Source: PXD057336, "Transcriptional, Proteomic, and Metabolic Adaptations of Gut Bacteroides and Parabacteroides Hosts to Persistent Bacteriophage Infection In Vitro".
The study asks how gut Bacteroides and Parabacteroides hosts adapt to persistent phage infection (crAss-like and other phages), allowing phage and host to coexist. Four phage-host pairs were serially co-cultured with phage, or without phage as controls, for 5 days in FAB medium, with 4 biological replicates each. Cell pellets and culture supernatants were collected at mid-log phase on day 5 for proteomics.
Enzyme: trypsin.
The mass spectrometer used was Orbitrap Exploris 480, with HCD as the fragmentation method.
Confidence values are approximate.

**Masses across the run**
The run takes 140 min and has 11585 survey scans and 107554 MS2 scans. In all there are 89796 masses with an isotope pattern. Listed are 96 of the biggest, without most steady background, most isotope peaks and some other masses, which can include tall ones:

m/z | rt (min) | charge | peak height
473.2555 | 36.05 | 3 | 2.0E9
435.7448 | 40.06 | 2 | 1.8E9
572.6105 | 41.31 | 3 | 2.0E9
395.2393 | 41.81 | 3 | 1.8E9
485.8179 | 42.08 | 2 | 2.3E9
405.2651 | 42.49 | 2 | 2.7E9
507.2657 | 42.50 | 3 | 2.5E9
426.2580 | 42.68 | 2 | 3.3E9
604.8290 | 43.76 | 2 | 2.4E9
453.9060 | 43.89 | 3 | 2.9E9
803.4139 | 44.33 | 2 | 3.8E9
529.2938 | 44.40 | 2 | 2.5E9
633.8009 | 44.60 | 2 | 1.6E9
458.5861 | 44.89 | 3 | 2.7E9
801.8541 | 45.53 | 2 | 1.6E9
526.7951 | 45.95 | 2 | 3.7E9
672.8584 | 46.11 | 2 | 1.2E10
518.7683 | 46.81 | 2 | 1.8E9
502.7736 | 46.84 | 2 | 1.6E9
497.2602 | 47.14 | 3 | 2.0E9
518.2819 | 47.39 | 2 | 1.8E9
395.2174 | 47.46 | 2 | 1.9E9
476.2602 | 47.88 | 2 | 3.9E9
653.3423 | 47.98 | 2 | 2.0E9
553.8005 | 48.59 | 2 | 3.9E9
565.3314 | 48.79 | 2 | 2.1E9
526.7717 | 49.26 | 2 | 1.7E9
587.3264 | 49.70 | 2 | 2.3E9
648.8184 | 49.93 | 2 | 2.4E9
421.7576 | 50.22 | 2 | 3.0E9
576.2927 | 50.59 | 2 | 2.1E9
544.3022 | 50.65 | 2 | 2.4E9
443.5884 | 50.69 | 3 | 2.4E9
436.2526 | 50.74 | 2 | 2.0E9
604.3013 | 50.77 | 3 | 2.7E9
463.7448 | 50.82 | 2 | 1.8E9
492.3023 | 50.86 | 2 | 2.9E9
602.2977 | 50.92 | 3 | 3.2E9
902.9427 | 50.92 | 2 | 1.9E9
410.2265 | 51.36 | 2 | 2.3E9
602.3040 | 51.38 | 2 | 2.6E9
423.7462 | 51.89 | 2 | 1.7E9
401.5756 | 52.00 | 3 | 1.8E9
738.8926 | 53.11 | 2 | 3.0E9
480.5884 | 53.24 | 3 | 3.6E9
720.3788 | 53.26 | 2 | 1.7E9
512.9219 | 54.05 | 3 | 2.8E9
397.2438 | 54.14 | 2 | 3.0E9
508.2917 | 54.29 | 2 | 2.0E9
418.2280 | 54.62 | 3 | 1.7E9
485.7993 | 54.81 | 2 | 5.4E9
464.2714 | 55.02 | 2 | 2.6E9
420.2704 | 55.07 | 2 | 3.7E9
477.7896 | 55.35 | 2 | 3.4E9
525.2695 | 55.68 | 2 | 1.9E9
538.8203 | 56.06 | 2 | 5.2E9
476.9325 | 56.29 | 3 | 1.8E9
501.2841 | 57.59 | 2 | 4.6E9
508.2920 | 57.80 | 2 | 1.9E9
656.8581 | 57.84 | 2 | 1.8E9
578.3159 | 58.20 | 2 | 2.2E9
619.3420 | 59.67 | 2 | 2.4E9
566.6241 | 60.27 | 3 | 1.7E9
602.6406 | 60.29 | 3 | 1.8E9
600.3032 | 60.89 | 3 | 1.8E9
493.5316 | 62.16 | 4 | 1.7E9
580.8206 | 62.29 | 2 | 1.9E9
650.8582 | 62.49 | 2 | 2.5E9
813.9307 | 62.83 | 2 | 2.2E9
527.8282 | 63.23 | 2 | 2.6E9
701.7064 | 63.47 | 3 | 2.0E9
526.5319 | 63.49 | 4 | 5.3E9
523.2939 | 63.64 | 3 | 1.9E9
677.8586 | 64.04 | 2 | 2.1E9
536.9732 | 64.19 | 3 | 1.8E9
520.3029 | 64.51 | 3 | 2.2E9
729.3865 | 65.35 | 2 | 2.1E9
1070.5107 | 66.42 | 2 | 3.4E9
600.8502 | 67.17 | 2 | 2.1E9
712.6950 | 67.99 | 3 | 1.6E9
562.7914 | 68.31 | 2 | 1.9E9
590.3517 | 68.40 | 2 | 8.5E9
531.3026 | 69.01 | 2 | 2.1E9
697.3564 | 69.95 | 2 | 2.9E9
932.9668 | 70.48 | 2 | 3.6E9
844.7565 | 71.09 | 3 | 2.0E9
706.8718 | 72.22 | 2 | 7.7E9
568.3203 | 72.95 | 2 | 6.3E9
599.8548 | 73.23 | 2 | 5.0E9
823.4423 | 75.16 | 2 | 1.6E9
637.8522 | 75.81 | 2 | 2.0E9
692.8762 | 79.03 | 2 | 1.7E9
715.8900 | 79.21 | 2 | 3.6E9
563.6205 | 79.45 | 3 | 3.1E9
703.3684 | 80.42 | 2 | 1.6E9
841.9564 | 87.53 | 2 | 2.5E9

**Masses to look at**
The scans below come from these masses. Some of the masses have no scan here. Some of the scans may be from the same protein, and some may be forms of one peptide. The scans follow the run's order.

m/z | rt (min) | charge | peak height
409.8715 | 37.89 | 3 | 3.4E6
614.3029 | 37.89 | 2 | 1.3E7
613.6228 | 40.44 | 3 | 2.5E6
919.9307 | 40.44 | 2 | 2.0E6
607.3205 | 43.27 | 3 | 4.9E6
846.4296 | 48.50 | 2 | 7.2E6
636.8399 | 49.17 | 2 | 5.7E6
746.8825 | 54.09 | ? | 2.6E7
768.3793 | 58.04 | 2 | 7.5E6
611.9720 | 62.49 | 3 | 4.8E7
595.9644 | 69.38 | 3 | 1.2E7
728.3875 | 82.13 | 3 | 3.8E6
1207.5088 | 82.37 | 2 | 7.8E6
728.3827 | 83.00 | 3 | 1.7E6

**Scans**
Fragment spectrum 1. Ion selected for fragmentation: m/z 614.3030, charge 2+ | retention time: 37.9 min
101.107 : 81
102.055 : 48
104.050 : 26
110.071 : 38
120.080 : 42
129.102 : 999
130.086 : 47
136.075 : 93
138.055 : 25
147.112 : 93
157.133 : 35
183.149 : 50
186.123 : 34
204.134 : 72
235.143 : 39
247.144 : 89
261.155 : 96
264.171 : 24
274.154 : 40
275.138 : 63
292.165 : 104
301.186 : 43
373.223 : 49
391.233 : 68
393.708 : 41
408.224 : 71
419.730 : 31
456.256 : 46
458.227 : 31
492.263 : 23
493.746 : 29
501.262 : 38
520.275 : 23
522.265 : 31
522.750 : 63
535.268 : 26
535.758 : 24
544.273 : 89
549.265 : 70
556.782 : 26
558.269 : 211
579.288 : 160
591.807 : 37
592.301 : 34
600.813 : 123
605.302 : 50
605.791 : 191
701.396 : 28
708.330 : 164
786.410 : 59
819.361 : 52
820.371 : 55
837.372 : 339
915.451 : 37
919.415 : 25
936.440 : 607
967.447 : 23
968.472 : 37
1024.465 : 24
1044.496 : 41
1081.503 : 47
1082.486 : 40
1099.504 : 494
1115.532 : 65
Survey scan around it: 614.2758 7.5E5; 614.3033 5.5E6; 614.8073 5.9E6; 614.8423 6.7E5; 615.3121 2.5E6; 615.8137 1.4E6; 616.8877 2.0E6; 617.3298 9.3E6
First choice: KYVEEGNFGGK
Estimated probability: 99%
Source protein: Putative K(+)-stimulated pyrophosphate-energized sodium pump (hppA, Q8A294, Bacteroides thetaiotaomicron)
Labelled peaks:
* 147.112 = y(1)
* 204.134 = y(2)
* 261.155 = y(3)
* 408.224 = y(4)
* 522.265 = y(5)
* 579.288 = y(6)
* 708.330 = y(7)
* 837.372 = y(8)
* 936.440 = y(9)
* 1099.504 = y(10)
* 292.165 = b(2)
* 391.233 = b(3)
* 520.275 = b(4)
* 967.447 = b(8)
* 1024.465 = b(9)
* 129.102 = y(1)-H2O
* 130.086 = y(1)-NH3
* 186.123 = y(2)-H2O
* 819.361 = y(8)-H2O
* 919.415 = y(9)-NH3
* 1082.486 = y(10)-NH3
* 274.154 = b(2)-H2O
* 275.138 = b(2)-NH3
* 373.223 = b(3)-H2O
* 101.107 = a(1)
* 264.171 = a(2)
* 605.302 = parent-H2O^2+
* 605.791 = parent-NH3^2+
* 102.055 = imm. E
* 120.080 = imm. F
* 136.075 = imm. Y
* 820.371 = y(8)-H2O iso1

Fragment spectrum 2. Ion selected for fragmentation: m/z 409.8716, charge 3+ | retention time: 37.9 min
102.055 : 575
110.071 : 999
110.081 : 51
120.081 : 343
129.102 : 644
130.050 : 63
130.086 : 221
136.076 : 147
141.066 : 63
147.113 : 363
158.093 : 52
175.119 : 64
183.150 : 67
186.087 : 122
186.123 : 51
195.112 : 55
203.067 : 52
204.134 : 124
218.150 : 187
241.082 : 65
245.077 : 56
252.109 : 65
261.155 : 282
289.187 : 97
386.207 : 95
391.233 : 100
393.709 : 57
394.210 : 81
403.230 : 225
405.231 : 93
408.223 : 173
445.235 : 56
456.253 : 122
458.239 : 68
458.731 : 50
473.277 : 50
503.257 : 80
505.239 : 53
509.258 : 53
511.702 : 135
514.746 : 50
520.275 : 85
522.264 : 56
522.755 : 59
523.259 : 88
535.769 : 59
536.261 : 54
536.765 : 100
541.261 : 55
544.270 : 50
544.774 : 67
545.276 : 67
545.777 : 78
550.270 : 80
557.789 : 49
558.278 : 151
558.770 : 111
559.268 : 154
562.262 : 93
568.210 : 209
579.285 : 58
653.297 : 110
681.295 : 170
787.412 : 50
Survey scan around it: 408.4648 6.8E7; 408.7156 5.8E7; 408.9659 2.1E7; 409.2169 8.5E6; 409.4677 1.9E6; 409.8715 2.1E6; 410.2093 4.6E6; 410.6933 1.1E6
Same neutral mass as scan 1, at another charge and at about the same time. Recurring here: that scan's b(3), b(4), y(1), y(2), y(3), y(4), y(5) and y(6).
First choice: KYVEEGNFGGK
Estimated probability: 99%
Source protein: Putative K(+)-stimulated pyrophosphate-energized sodium pump (hppA, Q8A294, Bacteroides thetaiotaomicron)
Labelled peaks:
* 147.113 = y(1)
* 204.134 = y(2)
* 261.155 = y(3)
* 408.223 = y(4)
* 522.264 = y(5)
* 579.285 = y(6)
* 391.233 = b(3)
* 520.275 = b(4)
* 129.102 = y(1)-H2O
* 130.086 = y(1)-NH3
* 186.123 = y(2)-H2O
* 505.239 = y(5)-NH3
* 562.262 = y(6)-NH3
* 102.055 = imm. E
* 120.081 = imm. F
* 136.076 = imm. Y

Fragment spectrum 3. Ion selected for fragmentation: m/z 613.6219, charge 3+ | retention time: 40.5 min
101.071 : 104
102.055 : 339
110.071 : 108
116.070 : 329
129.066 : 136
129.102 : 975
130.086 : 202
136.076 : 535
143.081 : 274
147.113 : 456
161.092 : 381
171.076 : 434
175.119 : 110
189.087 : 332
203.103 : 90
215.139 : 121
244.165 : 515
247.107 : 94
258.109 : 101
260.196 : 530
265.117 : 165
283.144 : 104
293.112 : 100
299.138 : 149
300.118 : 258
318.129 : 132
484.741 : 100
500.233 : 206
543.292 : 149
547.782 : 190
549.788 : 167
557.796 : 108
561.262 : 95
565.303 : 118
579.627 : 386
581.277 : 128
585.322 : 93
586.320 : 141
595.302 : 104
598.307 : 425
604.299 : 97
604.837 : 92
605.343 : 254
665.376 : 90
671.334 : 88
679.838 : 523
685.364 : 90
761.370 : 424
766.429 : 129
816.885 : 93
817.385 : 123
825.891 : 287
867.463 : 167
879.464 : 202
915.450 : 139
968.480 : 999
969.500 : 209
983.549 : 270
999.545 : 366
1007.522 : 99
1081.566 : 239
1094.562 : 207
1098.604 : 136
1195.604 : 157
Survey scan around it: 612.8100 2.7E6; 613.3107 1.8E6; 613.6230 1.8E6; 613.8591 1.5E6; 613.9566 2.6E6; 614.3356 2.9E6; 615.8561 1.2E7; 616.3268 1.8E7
First choice: STEYYTSQSYRPTQK
Estimated probability: 99%
Source protein: Putative K(+)-stimulated pyrophosphate-energized sodium pump (hppA, Q8A294, Bacteroides thetaiotaomicron)
Labelled peaks:
* 147.113 = y(1)
* 879.464 = y(7)
* 1007.522 = y(8)
* 1094.562 = y(9)
* 547.782 = y(9)^2+
* 1195.604 = y(10)
* 598.307 = y(10)^2+
* 679.838 = y(11)^2+
* 761.370 = y(12)^2+
* 825.891 = y(13)^2+
* 189.087 = b(2)
* 318.129 = b(3)
* 129.102 = y(1)-H2O
* 130.086 = y(1)-NH3
* 816.885 = y(13)-H2O^2+
* 171.076 = b(2)-H2O
* 300.118 = b(3)-H2O
* 161.092 = a(2)
* 101.071 = imm. Q
* 102.055 = imm. E
* 136.076 = imm. Y
* 817.385 = y(13)-H2O^2+ iso1

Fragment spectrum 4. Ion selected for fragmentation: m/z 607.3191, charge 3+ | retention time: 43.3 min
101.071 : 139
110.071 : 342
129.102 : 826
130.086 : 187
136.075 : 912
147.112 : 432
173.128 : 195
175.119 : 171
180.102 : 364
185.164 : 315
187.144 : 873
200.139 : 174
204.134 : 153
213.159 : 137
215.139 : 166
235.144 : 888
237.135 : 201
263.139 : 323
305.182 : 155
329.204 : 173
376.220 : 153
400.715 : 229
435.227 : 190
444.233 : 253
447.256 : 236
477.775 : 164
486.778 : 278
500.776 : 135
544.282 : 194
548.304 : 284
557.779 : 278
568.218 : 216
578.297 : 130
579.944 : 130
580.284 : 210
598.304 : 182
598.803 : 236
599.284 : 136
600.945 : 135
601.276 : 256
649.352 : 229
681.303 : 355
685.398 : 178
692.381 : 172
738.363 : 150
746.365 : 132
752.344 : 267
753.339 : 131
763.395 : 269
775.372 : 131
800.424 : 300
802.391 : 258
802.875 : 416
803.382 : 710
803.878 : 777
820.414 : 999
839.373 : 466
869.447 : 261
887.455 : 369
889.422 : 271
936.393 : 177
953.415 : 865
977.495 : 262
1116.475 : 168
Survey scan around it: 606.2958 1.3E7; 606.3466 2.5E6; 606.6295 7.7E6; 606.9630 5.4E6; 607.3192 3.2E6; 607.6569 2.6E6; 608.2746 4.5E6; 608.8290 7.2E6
First choice: KRTDALDSLGNTTAATGK
Estimated probability: 99%
Source protein: Putative K(+)-stimulated pyrophosphate-energized sodium pump (hppA, Q8A294, Bacteroides thetaiotaomicron)
Labelled peaks:
* 147.112 = y(1)
* 204.134 = y(2)
* 305.182 = y(3)
* 376.220 = y(4)
* 447.256 = y(5)
* 548.304 = y(6)
* 649.352 = y(7)
* 763.395 = y(8)
* 820.414 = y(9)
* 685.398 = b(6)
* 800.424 = b(7)
* 400.715 = b(7)^2+
* 887.455 = b(8)
* 444.233 = b(8)^2+
* 500.776 = b(9)^2+
* 129.102 = y(1)-H2O
* 130.086 = y(1)-NH3
* 180.102 = y(4)-NH3^2+
* 746.365 = y(8)-NH3
* 803.382 = y(9)-NH3
* 869.447 = b(8)-H2O
* 435.227 = b(8)-H2O^2+
Another precursor seems to contribute: VYNSALNM(ox)C(cam)K (2+, m/z 608.28): b(2) 263.139, y(4) 568.218, y(5) 681.303, y(6) 752.344, y(7) 839.373, y(8) 953.415, y(9) 1116.475

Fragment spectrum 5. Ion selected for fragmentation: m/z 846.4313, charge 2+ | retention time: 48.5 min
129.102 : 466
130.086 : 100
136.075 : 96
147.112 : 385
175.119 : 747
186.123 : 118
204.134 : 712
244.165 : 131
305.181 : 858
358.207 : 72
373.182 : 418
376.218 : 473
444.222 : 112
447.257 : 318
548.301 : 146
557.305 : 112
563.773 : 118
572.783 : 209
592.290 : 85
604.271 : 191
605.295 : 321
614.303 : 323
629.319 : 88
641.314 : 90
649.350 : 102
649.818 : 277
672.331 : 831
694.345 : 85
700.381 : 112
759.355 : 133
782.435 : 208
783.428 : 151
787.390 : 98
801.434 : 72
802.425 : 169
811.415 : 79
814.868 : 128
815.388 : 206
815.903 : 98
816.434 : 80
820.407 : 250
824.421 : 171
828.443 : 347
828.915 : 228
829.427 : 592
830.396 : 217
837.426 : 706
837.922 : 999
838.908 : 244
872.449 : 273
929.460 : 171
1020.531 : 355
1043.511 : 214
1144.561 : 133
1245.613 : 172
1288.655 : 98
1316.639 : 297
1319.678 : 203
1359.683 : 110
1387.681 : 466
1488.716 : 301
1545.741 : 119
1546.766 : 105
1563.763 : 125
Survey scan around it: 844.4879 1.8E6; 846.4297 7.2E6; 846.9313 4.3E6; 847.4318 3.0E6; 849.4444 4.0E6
Relative to scan 4, this peptide measures about 128.09 Da lighter. The peaks in common include that scan's y(1), y(2), y(3), y(4), y(5), y(6), y(7) and y(9). Moved by the same mass: scan 4's b(6) to 557.305 (b(5) here), b(7) to 672.331 (b(6) here), b(8) to 759.355 (b(7) here).
First choice: RTDALDSLGNTTAATGK
Estimated probability: 99%
Source protein: Putative K(+)-stimulated pyrophosphate-energized sodium pump (hppA, Q8A294, Bacteroides thetaiotaomicron)
Labelled peaks:
* 147.112 = y(1)
* 204.134 = y(2)
* 305.181 = y(3)
* 376.218 = y(4)
* 447.257 = y(5)
* 548.301 = y(6)
* 649.350 = y(7)
* 820.407 = y(9)
* 1020.531 = y(11)
* 1319.678 = y(14)
* 373.182 = b(3)
* 444.222 = b(4)
* 557.305 = b(5)
* 672.331 = b(6)
* 759.355 = b(7)
* 872.449 = b(8)
* 929.460 = b(9)
* 1043.511 = b(10)
* 1144.561 = b(11)
* 572.783 = b(11)^2+
* 1245.613 = b(12)
* 1316.639 = b(13)
* 1387.681 = b(14)
* 694.345 = b(14)^2+
* 1488.716 = b(15)
* 1545.741 = b(16)
* 129.102 = y(1)-H2O
* 130.086 = y(1)-NH3
* 186.123 = y(2)-H2O
* 358.207 = y(4)-H2O
* 563.773 = b(11)-H2O^2+
* 614.303 = b(12)-H2O^2+
* 649.818 = b(13)-H2O^2+
* 1288.655 = a(13)
* 1359.683 = a(14)
* 837.426 = parent-H2O^2+
* 837.922 = parent-NH3^2+

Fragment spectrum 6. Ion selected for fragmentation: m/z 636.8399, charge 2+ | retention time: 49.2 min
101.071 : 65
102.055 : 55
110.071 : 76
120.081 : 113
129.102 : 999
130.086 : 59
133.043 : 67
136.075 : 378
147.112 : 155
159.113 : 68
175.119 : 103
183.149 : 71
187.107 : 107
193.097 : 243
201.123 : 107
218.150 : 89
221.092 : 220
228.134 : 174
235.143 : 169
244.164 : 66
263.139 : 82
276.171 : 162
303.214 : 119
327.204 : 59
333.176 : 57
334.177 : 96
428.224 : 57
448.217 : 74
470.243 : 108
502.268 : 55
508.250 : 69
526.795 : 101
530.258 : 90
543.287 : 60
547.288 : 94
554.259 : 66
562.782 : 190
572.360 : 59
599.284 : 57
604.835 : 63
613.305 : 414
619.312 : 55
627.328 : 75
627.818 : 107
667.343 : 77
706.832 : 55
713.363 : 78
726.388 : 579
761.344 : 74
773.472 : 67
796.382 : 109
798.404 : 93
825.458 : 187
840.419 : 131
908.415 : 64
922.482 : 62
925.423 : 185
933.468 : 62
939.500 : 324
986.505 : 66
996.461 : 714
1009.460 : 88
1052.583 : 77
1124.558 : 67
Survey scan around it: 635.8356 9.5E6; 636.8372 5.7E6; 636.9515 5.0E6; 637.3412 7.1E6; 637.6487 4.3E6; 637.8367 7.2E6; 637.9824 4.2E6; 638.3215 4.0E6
First choice: GYLNVIGQGSHK
Estimated probability: 99%
Source protein: DNA-binding protein (DWX27_05070, A0AAQ0LPK9, Bacteroides intestinalis)
Labelled peaks:
* 147.112 = y(1)
* 428.224 = y(4)
* 613.305 = y(6)
* 726.388 = y(7)
* 825.458 = y(8)
* 939.500 = y(9)
* 1052.583 = y(10)
* 526.795 = y(10)^2+
* 221.092 = b(2)
* 334.177 = b(3)
* 448.217 = b(4)
* 547.288 = b(5)
* 129.102 = y(1)-H2O
* 130.086 = y(1)-NH3
* 530.258 = b(5)-NH3
* 193.097 = a(2)
* 327.204 = int LNV
* 101.071 = imm. Q
* 110.071 = imm. H
* 136.075 = imm. Y

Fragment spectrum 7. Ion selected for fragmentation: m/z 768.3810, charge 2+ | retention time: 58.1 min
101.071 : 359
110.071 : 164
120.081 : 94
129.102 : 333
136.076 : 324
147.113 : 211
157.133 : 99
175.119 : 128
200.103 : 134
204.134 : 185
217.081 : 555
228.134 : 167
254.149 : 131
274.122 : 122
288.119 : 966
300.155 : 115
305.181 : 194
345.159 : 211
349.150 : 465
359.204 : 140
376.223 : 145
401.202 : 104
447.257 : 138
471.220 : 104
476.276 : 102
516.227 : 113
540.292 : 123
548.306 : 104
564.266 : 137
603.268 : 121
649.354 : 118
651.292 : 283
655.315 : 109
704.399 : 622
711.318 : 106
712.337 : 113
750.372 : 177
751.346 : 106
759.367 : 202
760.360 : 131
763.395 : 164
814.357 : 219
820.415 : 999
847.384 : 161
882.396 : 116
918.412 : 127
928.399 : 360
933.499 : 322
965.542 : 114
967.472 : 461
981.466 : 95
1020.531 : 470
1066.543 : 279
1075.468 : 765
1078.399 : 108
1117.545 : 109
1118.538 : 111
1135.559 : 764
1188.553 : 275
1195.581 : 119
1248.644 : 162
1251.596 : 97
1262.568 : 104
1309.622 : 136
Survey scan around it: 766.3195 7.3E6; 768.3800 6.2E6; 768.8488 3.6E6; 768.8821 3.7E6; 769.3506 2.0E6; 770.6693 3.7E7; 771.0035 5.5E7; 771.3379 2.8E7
Relative to scan 5, the neutral mass is about 156.10 Da lighter. Recurring here: scan 5's y(2), y(3), y(4), y(5), y(6), y(7), y(9) and y(11). Moved by the same mass: scan 5's b(3) to 217.081 (b(2) here), b(4) to 288.119 (b(3) here), b(5) to 401.202 (b(4) here), b(6) to 516.227 (b(5) here).
First choice: TDALDSLGNTTAATGK
Estimated probability: 99%
Source protein: Putative K(+)-stimulated pyrophosphate-energized sodium pump (hppA, Q8A294, Bacteroides thetaiotaomicron)
Labelled peaks:
* 147.113 = y(1)
* 204.134 = y(2)
* 305.181 = y(3)
* 376.223 = y(4)
* 447.257 = y(5)
* 548.306 = y(6)
* 649.354 = y(7)
* 763.395 = y(8)
* 820.415 = y(9)
* 933.499 = y(10)
* 1020.531 = y(11)
* 1135.559 = y(12)
* 1248.644 = y(13)
* 217.081 = b(2)
* 288.119 = b(3)
* 401.202 = b(4)
* 516.227 = b(5)
* 129.102 = y(1)-H2O
* 1117.545 = y(12)-H2O
* 1118.538 = y(12)-NH3
* 300.155 = int DAL

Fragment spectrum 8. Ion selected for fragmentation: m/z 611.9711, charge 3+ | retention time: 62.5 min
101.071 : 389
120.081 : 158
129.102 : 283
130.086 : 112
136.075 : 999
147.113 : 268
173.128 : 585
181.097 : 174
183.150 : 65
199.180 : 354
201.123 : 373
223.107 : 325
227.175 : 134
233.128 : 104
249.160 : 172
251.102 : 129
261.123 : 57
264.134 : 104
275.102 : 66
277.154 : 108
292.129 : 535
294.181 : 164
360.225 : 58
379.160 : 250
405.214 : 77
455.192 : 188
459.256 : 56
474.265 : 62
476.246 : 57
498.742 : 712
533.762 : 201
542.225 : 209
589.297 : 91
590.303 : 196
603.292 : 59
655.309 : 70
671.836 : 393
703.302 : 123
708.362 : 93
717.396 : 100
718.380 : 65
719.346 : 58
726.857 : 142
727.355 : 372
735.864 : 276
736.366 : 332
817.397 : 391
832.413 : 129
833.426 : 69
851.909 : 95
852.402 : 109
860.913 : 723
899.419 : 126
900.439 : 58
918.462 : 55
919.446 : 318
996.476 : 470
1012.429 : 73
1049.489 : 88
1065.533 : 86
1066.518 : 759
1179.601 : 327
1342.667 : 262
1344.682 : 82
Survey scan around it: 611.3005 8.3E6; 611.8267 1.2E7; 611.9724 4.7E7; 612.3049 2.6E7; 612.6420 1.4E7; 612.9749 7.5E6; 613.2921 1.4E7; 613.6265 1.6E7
First choice: no peptide assigned
A peptide near this m/z would explain some peaks: ISYQYIFSDKNNNVK (3+, m/z 611.64): y(1) 147.113, b(2) 201.123, y(3) 360.225, y(4) 474.265, b(5) 655.309, y(8) 918.462, y(9) 1065.533

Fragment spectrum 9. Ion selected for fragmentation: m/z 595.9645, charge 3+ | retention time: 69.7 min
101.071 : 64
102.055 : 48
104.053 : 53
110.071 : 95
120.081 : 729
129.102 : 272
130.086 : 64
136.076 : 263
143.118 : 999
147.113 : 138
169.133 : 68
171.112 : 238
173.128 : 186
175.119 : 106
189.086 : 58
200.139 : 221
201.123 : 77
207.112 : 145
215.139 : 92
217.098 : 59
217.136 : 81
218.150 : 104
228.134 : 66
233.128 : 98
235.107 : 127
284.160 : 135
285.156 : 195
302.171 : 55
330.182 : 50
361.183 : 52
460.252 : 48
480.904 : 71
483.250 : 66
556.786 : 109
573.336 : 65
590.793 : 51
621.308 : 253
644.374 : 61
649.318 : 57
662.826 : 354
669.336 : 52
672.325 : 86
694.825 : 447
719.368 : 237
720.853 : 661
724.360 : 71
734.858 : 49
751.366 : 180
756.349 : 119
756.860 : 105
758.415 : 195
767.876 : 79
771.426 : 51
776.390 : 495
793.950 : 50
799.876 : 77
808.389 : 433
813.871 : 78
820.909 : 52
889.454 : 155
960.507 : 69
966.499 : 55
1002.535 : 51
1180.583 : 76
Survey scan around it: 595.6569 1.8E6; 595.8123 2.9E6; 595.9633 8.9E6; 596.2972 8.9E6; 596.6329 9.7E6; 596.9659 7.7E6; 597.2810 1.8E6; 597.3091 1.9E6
First choice: GLFMDYVEQQTAAGKK
Estimated probability: 80%
Source protein: 5'-nucleotidase (DW712_08915, A0A414LCX4, Bacteroides intestinalis), if the peptide is right
Labelled peaks:
* 147.113 = y(1)
* 960.507 = y(9)
* 669.336 = y(12)^2+
* 734.858 = y(13)^2+
* 808.389 = y(14)^2+
* 171.112 = b(2)
* 129.102 = y(1)-H2O
* 130.086 = y(1)-NH3
* 799.876 = y(14)-NH3^2+
* 143.118 = a(2)
* 101.071 = imm. Q
* 102.055 = imm. E
* 104.053 = imm. M
* 120.081 = imm. F
* 136.076 = imm. Y
Another precursor seems to contribute: STLMNALVGER (2+, m/z 595.81): y(1) 175.119, b(2) 189.086, b(3) 302.171, y(3) 361.183, y(4) 460.252, y(5) 573.336, y(6) 644.374, y(7) 758.415, y(8) 889.454, y(9) 1002.535

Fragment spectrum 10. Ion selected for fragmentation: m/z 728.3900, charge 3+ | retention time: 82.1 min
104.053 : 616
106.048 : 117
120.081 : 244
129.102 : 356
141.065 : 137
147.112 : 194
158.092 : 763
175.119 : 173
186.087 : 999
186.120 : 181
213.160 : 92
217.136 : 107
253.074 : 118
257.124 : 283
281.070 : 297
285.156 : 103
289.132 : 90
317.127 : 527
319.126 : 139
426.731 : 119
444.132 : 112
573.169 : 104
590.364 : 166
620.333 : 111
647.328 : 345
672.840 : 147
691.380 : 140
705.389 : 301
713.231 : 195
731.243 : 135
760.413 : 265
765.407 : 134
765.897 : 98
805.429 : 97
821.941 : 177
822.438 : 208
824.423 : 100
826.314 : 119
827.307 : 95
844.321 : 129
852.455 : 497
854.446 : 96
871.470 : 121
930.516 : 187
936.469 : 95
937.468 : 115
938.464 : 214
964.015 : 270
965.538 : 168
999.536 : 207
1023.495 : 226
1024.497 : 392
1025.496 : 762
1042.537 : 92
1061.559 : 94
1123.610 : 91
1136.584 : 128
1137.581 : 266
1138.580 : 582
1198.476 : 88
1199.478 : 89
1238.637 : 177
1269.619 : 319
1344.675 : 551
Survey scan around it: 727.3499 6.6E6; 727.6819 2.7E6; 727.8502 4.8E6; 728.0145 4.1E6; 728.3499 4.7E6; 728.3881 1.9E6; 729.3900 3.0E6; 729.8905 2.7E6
First choice: NAAGQVLGKPADMGLINMGGLR
Estimated probability: 90%
Source protein: 5'-nucleotidase (DW712_08915, A0A414LCX4, Bacteroides intestinalis)
Labelled peaks:
* 175.119 = y(1)
* 647.328 = y(6)
* 760.413 = y(7)
* 930.516 = y(9)
* 1061.559 = y(10)
* 1344.675 = y(13)
* 672.840 = y(13)^2+
* 821.941 = y(16)^2+
* 871.470 = y(17)^2+
* 964.015 = y(19)^2+
* 999.536 = y(20)^2+
* 186.087 = b(2)
* 257.124 = b(3)
* 822.438 = b(9)-NH3
* 158.092 = a(2)
* 285.156 = int GQV
* 104.053 = imm. M
Another precursor seems to contribute: NAMLSNMAC(cam)SLIK (2+, m/z 726.85): y(1) 147.112, b(3) 317.127, y(6) 691.380, y(8) 936.469, y(9) 1023.495, y(10) 1136.584

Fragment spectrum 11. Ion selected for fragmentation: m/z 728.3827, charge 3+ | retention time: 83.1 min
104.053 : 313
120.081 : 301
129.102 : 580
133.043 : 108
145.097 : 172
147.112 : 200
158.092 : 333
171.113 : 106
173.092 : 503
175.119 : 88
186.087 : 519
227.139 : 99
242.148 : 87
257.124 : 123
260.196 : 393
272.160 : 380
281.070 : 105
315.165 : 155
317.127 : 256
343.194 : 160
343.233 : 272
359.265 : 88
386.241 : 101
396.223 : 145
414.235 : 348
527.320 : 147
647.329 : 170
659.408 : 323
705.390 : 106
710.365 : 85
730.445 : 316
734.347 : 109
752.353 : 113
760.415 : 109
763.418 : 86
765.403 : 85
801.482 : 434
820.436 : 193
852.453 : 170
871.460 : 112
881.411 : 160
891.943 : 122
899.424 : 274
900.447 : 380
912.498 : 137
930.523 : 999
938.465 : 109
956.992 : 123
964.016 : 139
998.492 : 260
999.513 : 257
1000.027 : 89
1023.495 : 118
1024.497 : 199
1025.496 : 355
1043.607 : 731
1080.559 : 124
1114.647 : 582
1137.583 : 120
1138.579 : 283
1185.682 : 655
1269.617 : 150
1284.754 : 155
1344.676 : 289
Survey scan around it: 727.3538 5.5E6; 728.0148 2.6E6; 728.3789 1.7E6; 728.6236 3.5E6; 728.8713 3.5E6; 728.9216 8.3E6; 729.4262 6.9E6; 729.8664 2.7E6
Same precursor as scan 10. The peaks in common include that scan's b(2), b(3), y(1), y(6), y(7), y(9), y(13) and y(19)^2+.
First choice: NAAGQVLGKPADMGLINMGGLR
Estimated probability: 90%
Source protein: 5'-nucleotidase (DW712_08915, A0A414LCX4, Bacteroides intestinalis)
Labelled peaks:
* 175.119 = y(1)
* 647.329 = y(6)
* 760.415 = y(7)
* 930.523 = y(9)
* 1344.676 = y(13)
* 765.403 = y(15)^2+
* 964.016 = y(19)^2+
* 186.087 = b(2)
* 257.124 = b(3)
* 158.092 = a(2)
* 104.053 = imm. M
Another precursor seems to contribute: TAVAAIEAAGGSVVKL (2+, m/z 728.92): b(2) 173.092, y(2) 260.196, b(3) 272.160, y(3) 359.265, b(5) 414.235, b(6) 527.320, y(7) 659.408, y(8) 730.445, y(9) 801.482, b(12) 999.513, y(11) 1043.607, y(12) 1114.647, y(13) 1185.682, y(14) 1284.754

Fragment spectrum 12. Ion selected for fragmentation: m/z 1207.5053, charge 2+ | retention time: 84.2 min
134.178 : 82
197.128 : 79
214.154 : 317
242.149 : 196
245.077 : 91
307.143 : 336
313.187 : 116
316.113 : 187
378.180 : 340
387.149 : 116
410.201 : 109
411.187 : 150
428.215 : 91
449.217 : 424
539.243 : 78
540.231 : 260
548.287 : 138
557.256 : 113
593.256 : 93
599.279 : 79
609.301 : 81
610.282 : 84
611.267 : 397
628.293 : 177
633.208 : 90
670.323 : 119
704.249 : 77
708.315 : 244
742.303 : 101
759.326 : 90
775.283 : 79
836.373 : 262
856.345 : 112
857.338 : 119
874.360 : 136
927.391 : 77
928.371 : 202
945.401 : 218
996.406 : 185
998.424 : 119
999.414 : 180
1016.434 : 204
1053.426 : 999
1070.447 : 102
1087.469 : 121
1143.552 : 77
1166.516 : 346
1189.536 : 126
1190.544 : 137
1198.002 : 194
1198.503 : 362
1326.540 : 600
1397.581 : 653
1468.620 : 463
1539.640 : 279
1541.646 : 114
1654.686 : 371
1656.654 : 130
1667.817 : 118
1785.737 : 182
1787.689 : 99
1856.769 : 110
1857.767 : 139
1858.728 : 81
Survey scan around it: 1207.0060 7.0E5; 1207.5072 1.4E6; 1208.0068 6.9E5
First choice: unknown
A peptide near this m/z would explain some peaks: QIADEAMDAAAC(cam)IGC(cam)GAC(cam)VAAC(cam)K (2+, m/z 1207.00): b(2) 242.149, y(2) 307.143, b(3) 313.187, y(3) 378.180, b(4) 428.215, y(4) 449.217, y(5) 548.287, b(5) 557.256, b(6) 628.293, y(6) 708.315, y(8) 836.373, b(8) 874.360, b(9) 945.401, y(9) 996.406, b(10) 1016.434, y(10) 1053.426, b(11) 1087.469, y(11) 1166.516, y(12) 1326.540, y(13) 1397.581, y(14) 1468.620, y(16) 1654.686, y(18) 1856.769

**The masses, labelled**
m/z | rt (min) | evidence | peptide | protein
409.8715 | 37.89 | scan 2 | KYVEEGNFGGK | hppA
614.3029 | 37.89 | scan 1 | KYVEEGNFGGK | hppA
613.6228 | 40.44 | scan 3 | STEYYTSQSYRPTQK | hppA
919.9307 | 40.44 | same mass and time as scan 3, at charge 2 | STEYYTSQSYRPTQK | hppA
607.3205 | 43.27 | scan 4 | KRTDALDSLGNTTAATGK | hppA
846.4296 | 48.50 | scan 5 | RTDALDSLGNTTAATGK | hppA
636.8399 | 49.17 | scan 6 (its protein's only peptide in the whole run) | GYLNVIGQGSHK | DNA-binding protein (A0AAQ0LPK9) (rests on one peptide)
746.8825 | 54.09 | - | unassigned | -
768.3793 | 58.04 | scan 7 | TDALDSLGNTTAATGK | hppA
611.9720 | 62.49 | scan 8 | unassigned | -
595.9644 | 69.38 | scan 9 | GLFMDYVEQQTAAGKK (uncertain) | 5'-nucleotidase (A0A414LCX4), if the peptide is right
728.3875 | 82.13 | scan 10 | NAAGQVLGKPADMGLINMGGLR | 5'-nucleotidase (A0A414LCX4)
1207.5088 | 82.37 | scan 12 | unassigned | -
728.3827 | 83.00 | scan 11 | NAAGQVLGKPADMGLINMGGLR | 5'-nucleotidase (A0A414LCX4)

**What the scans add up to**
- Scans 1, 2, 3, 4, 5 and 7: 5 peptides of Putative K(+)-stimulated pyrophosphate-energized sodium pump (hppA, Q8A294, Bacteroides thetaiotaomicron). These scans cover residues 359-373, 472-489 and 674-684 of its 734 residues.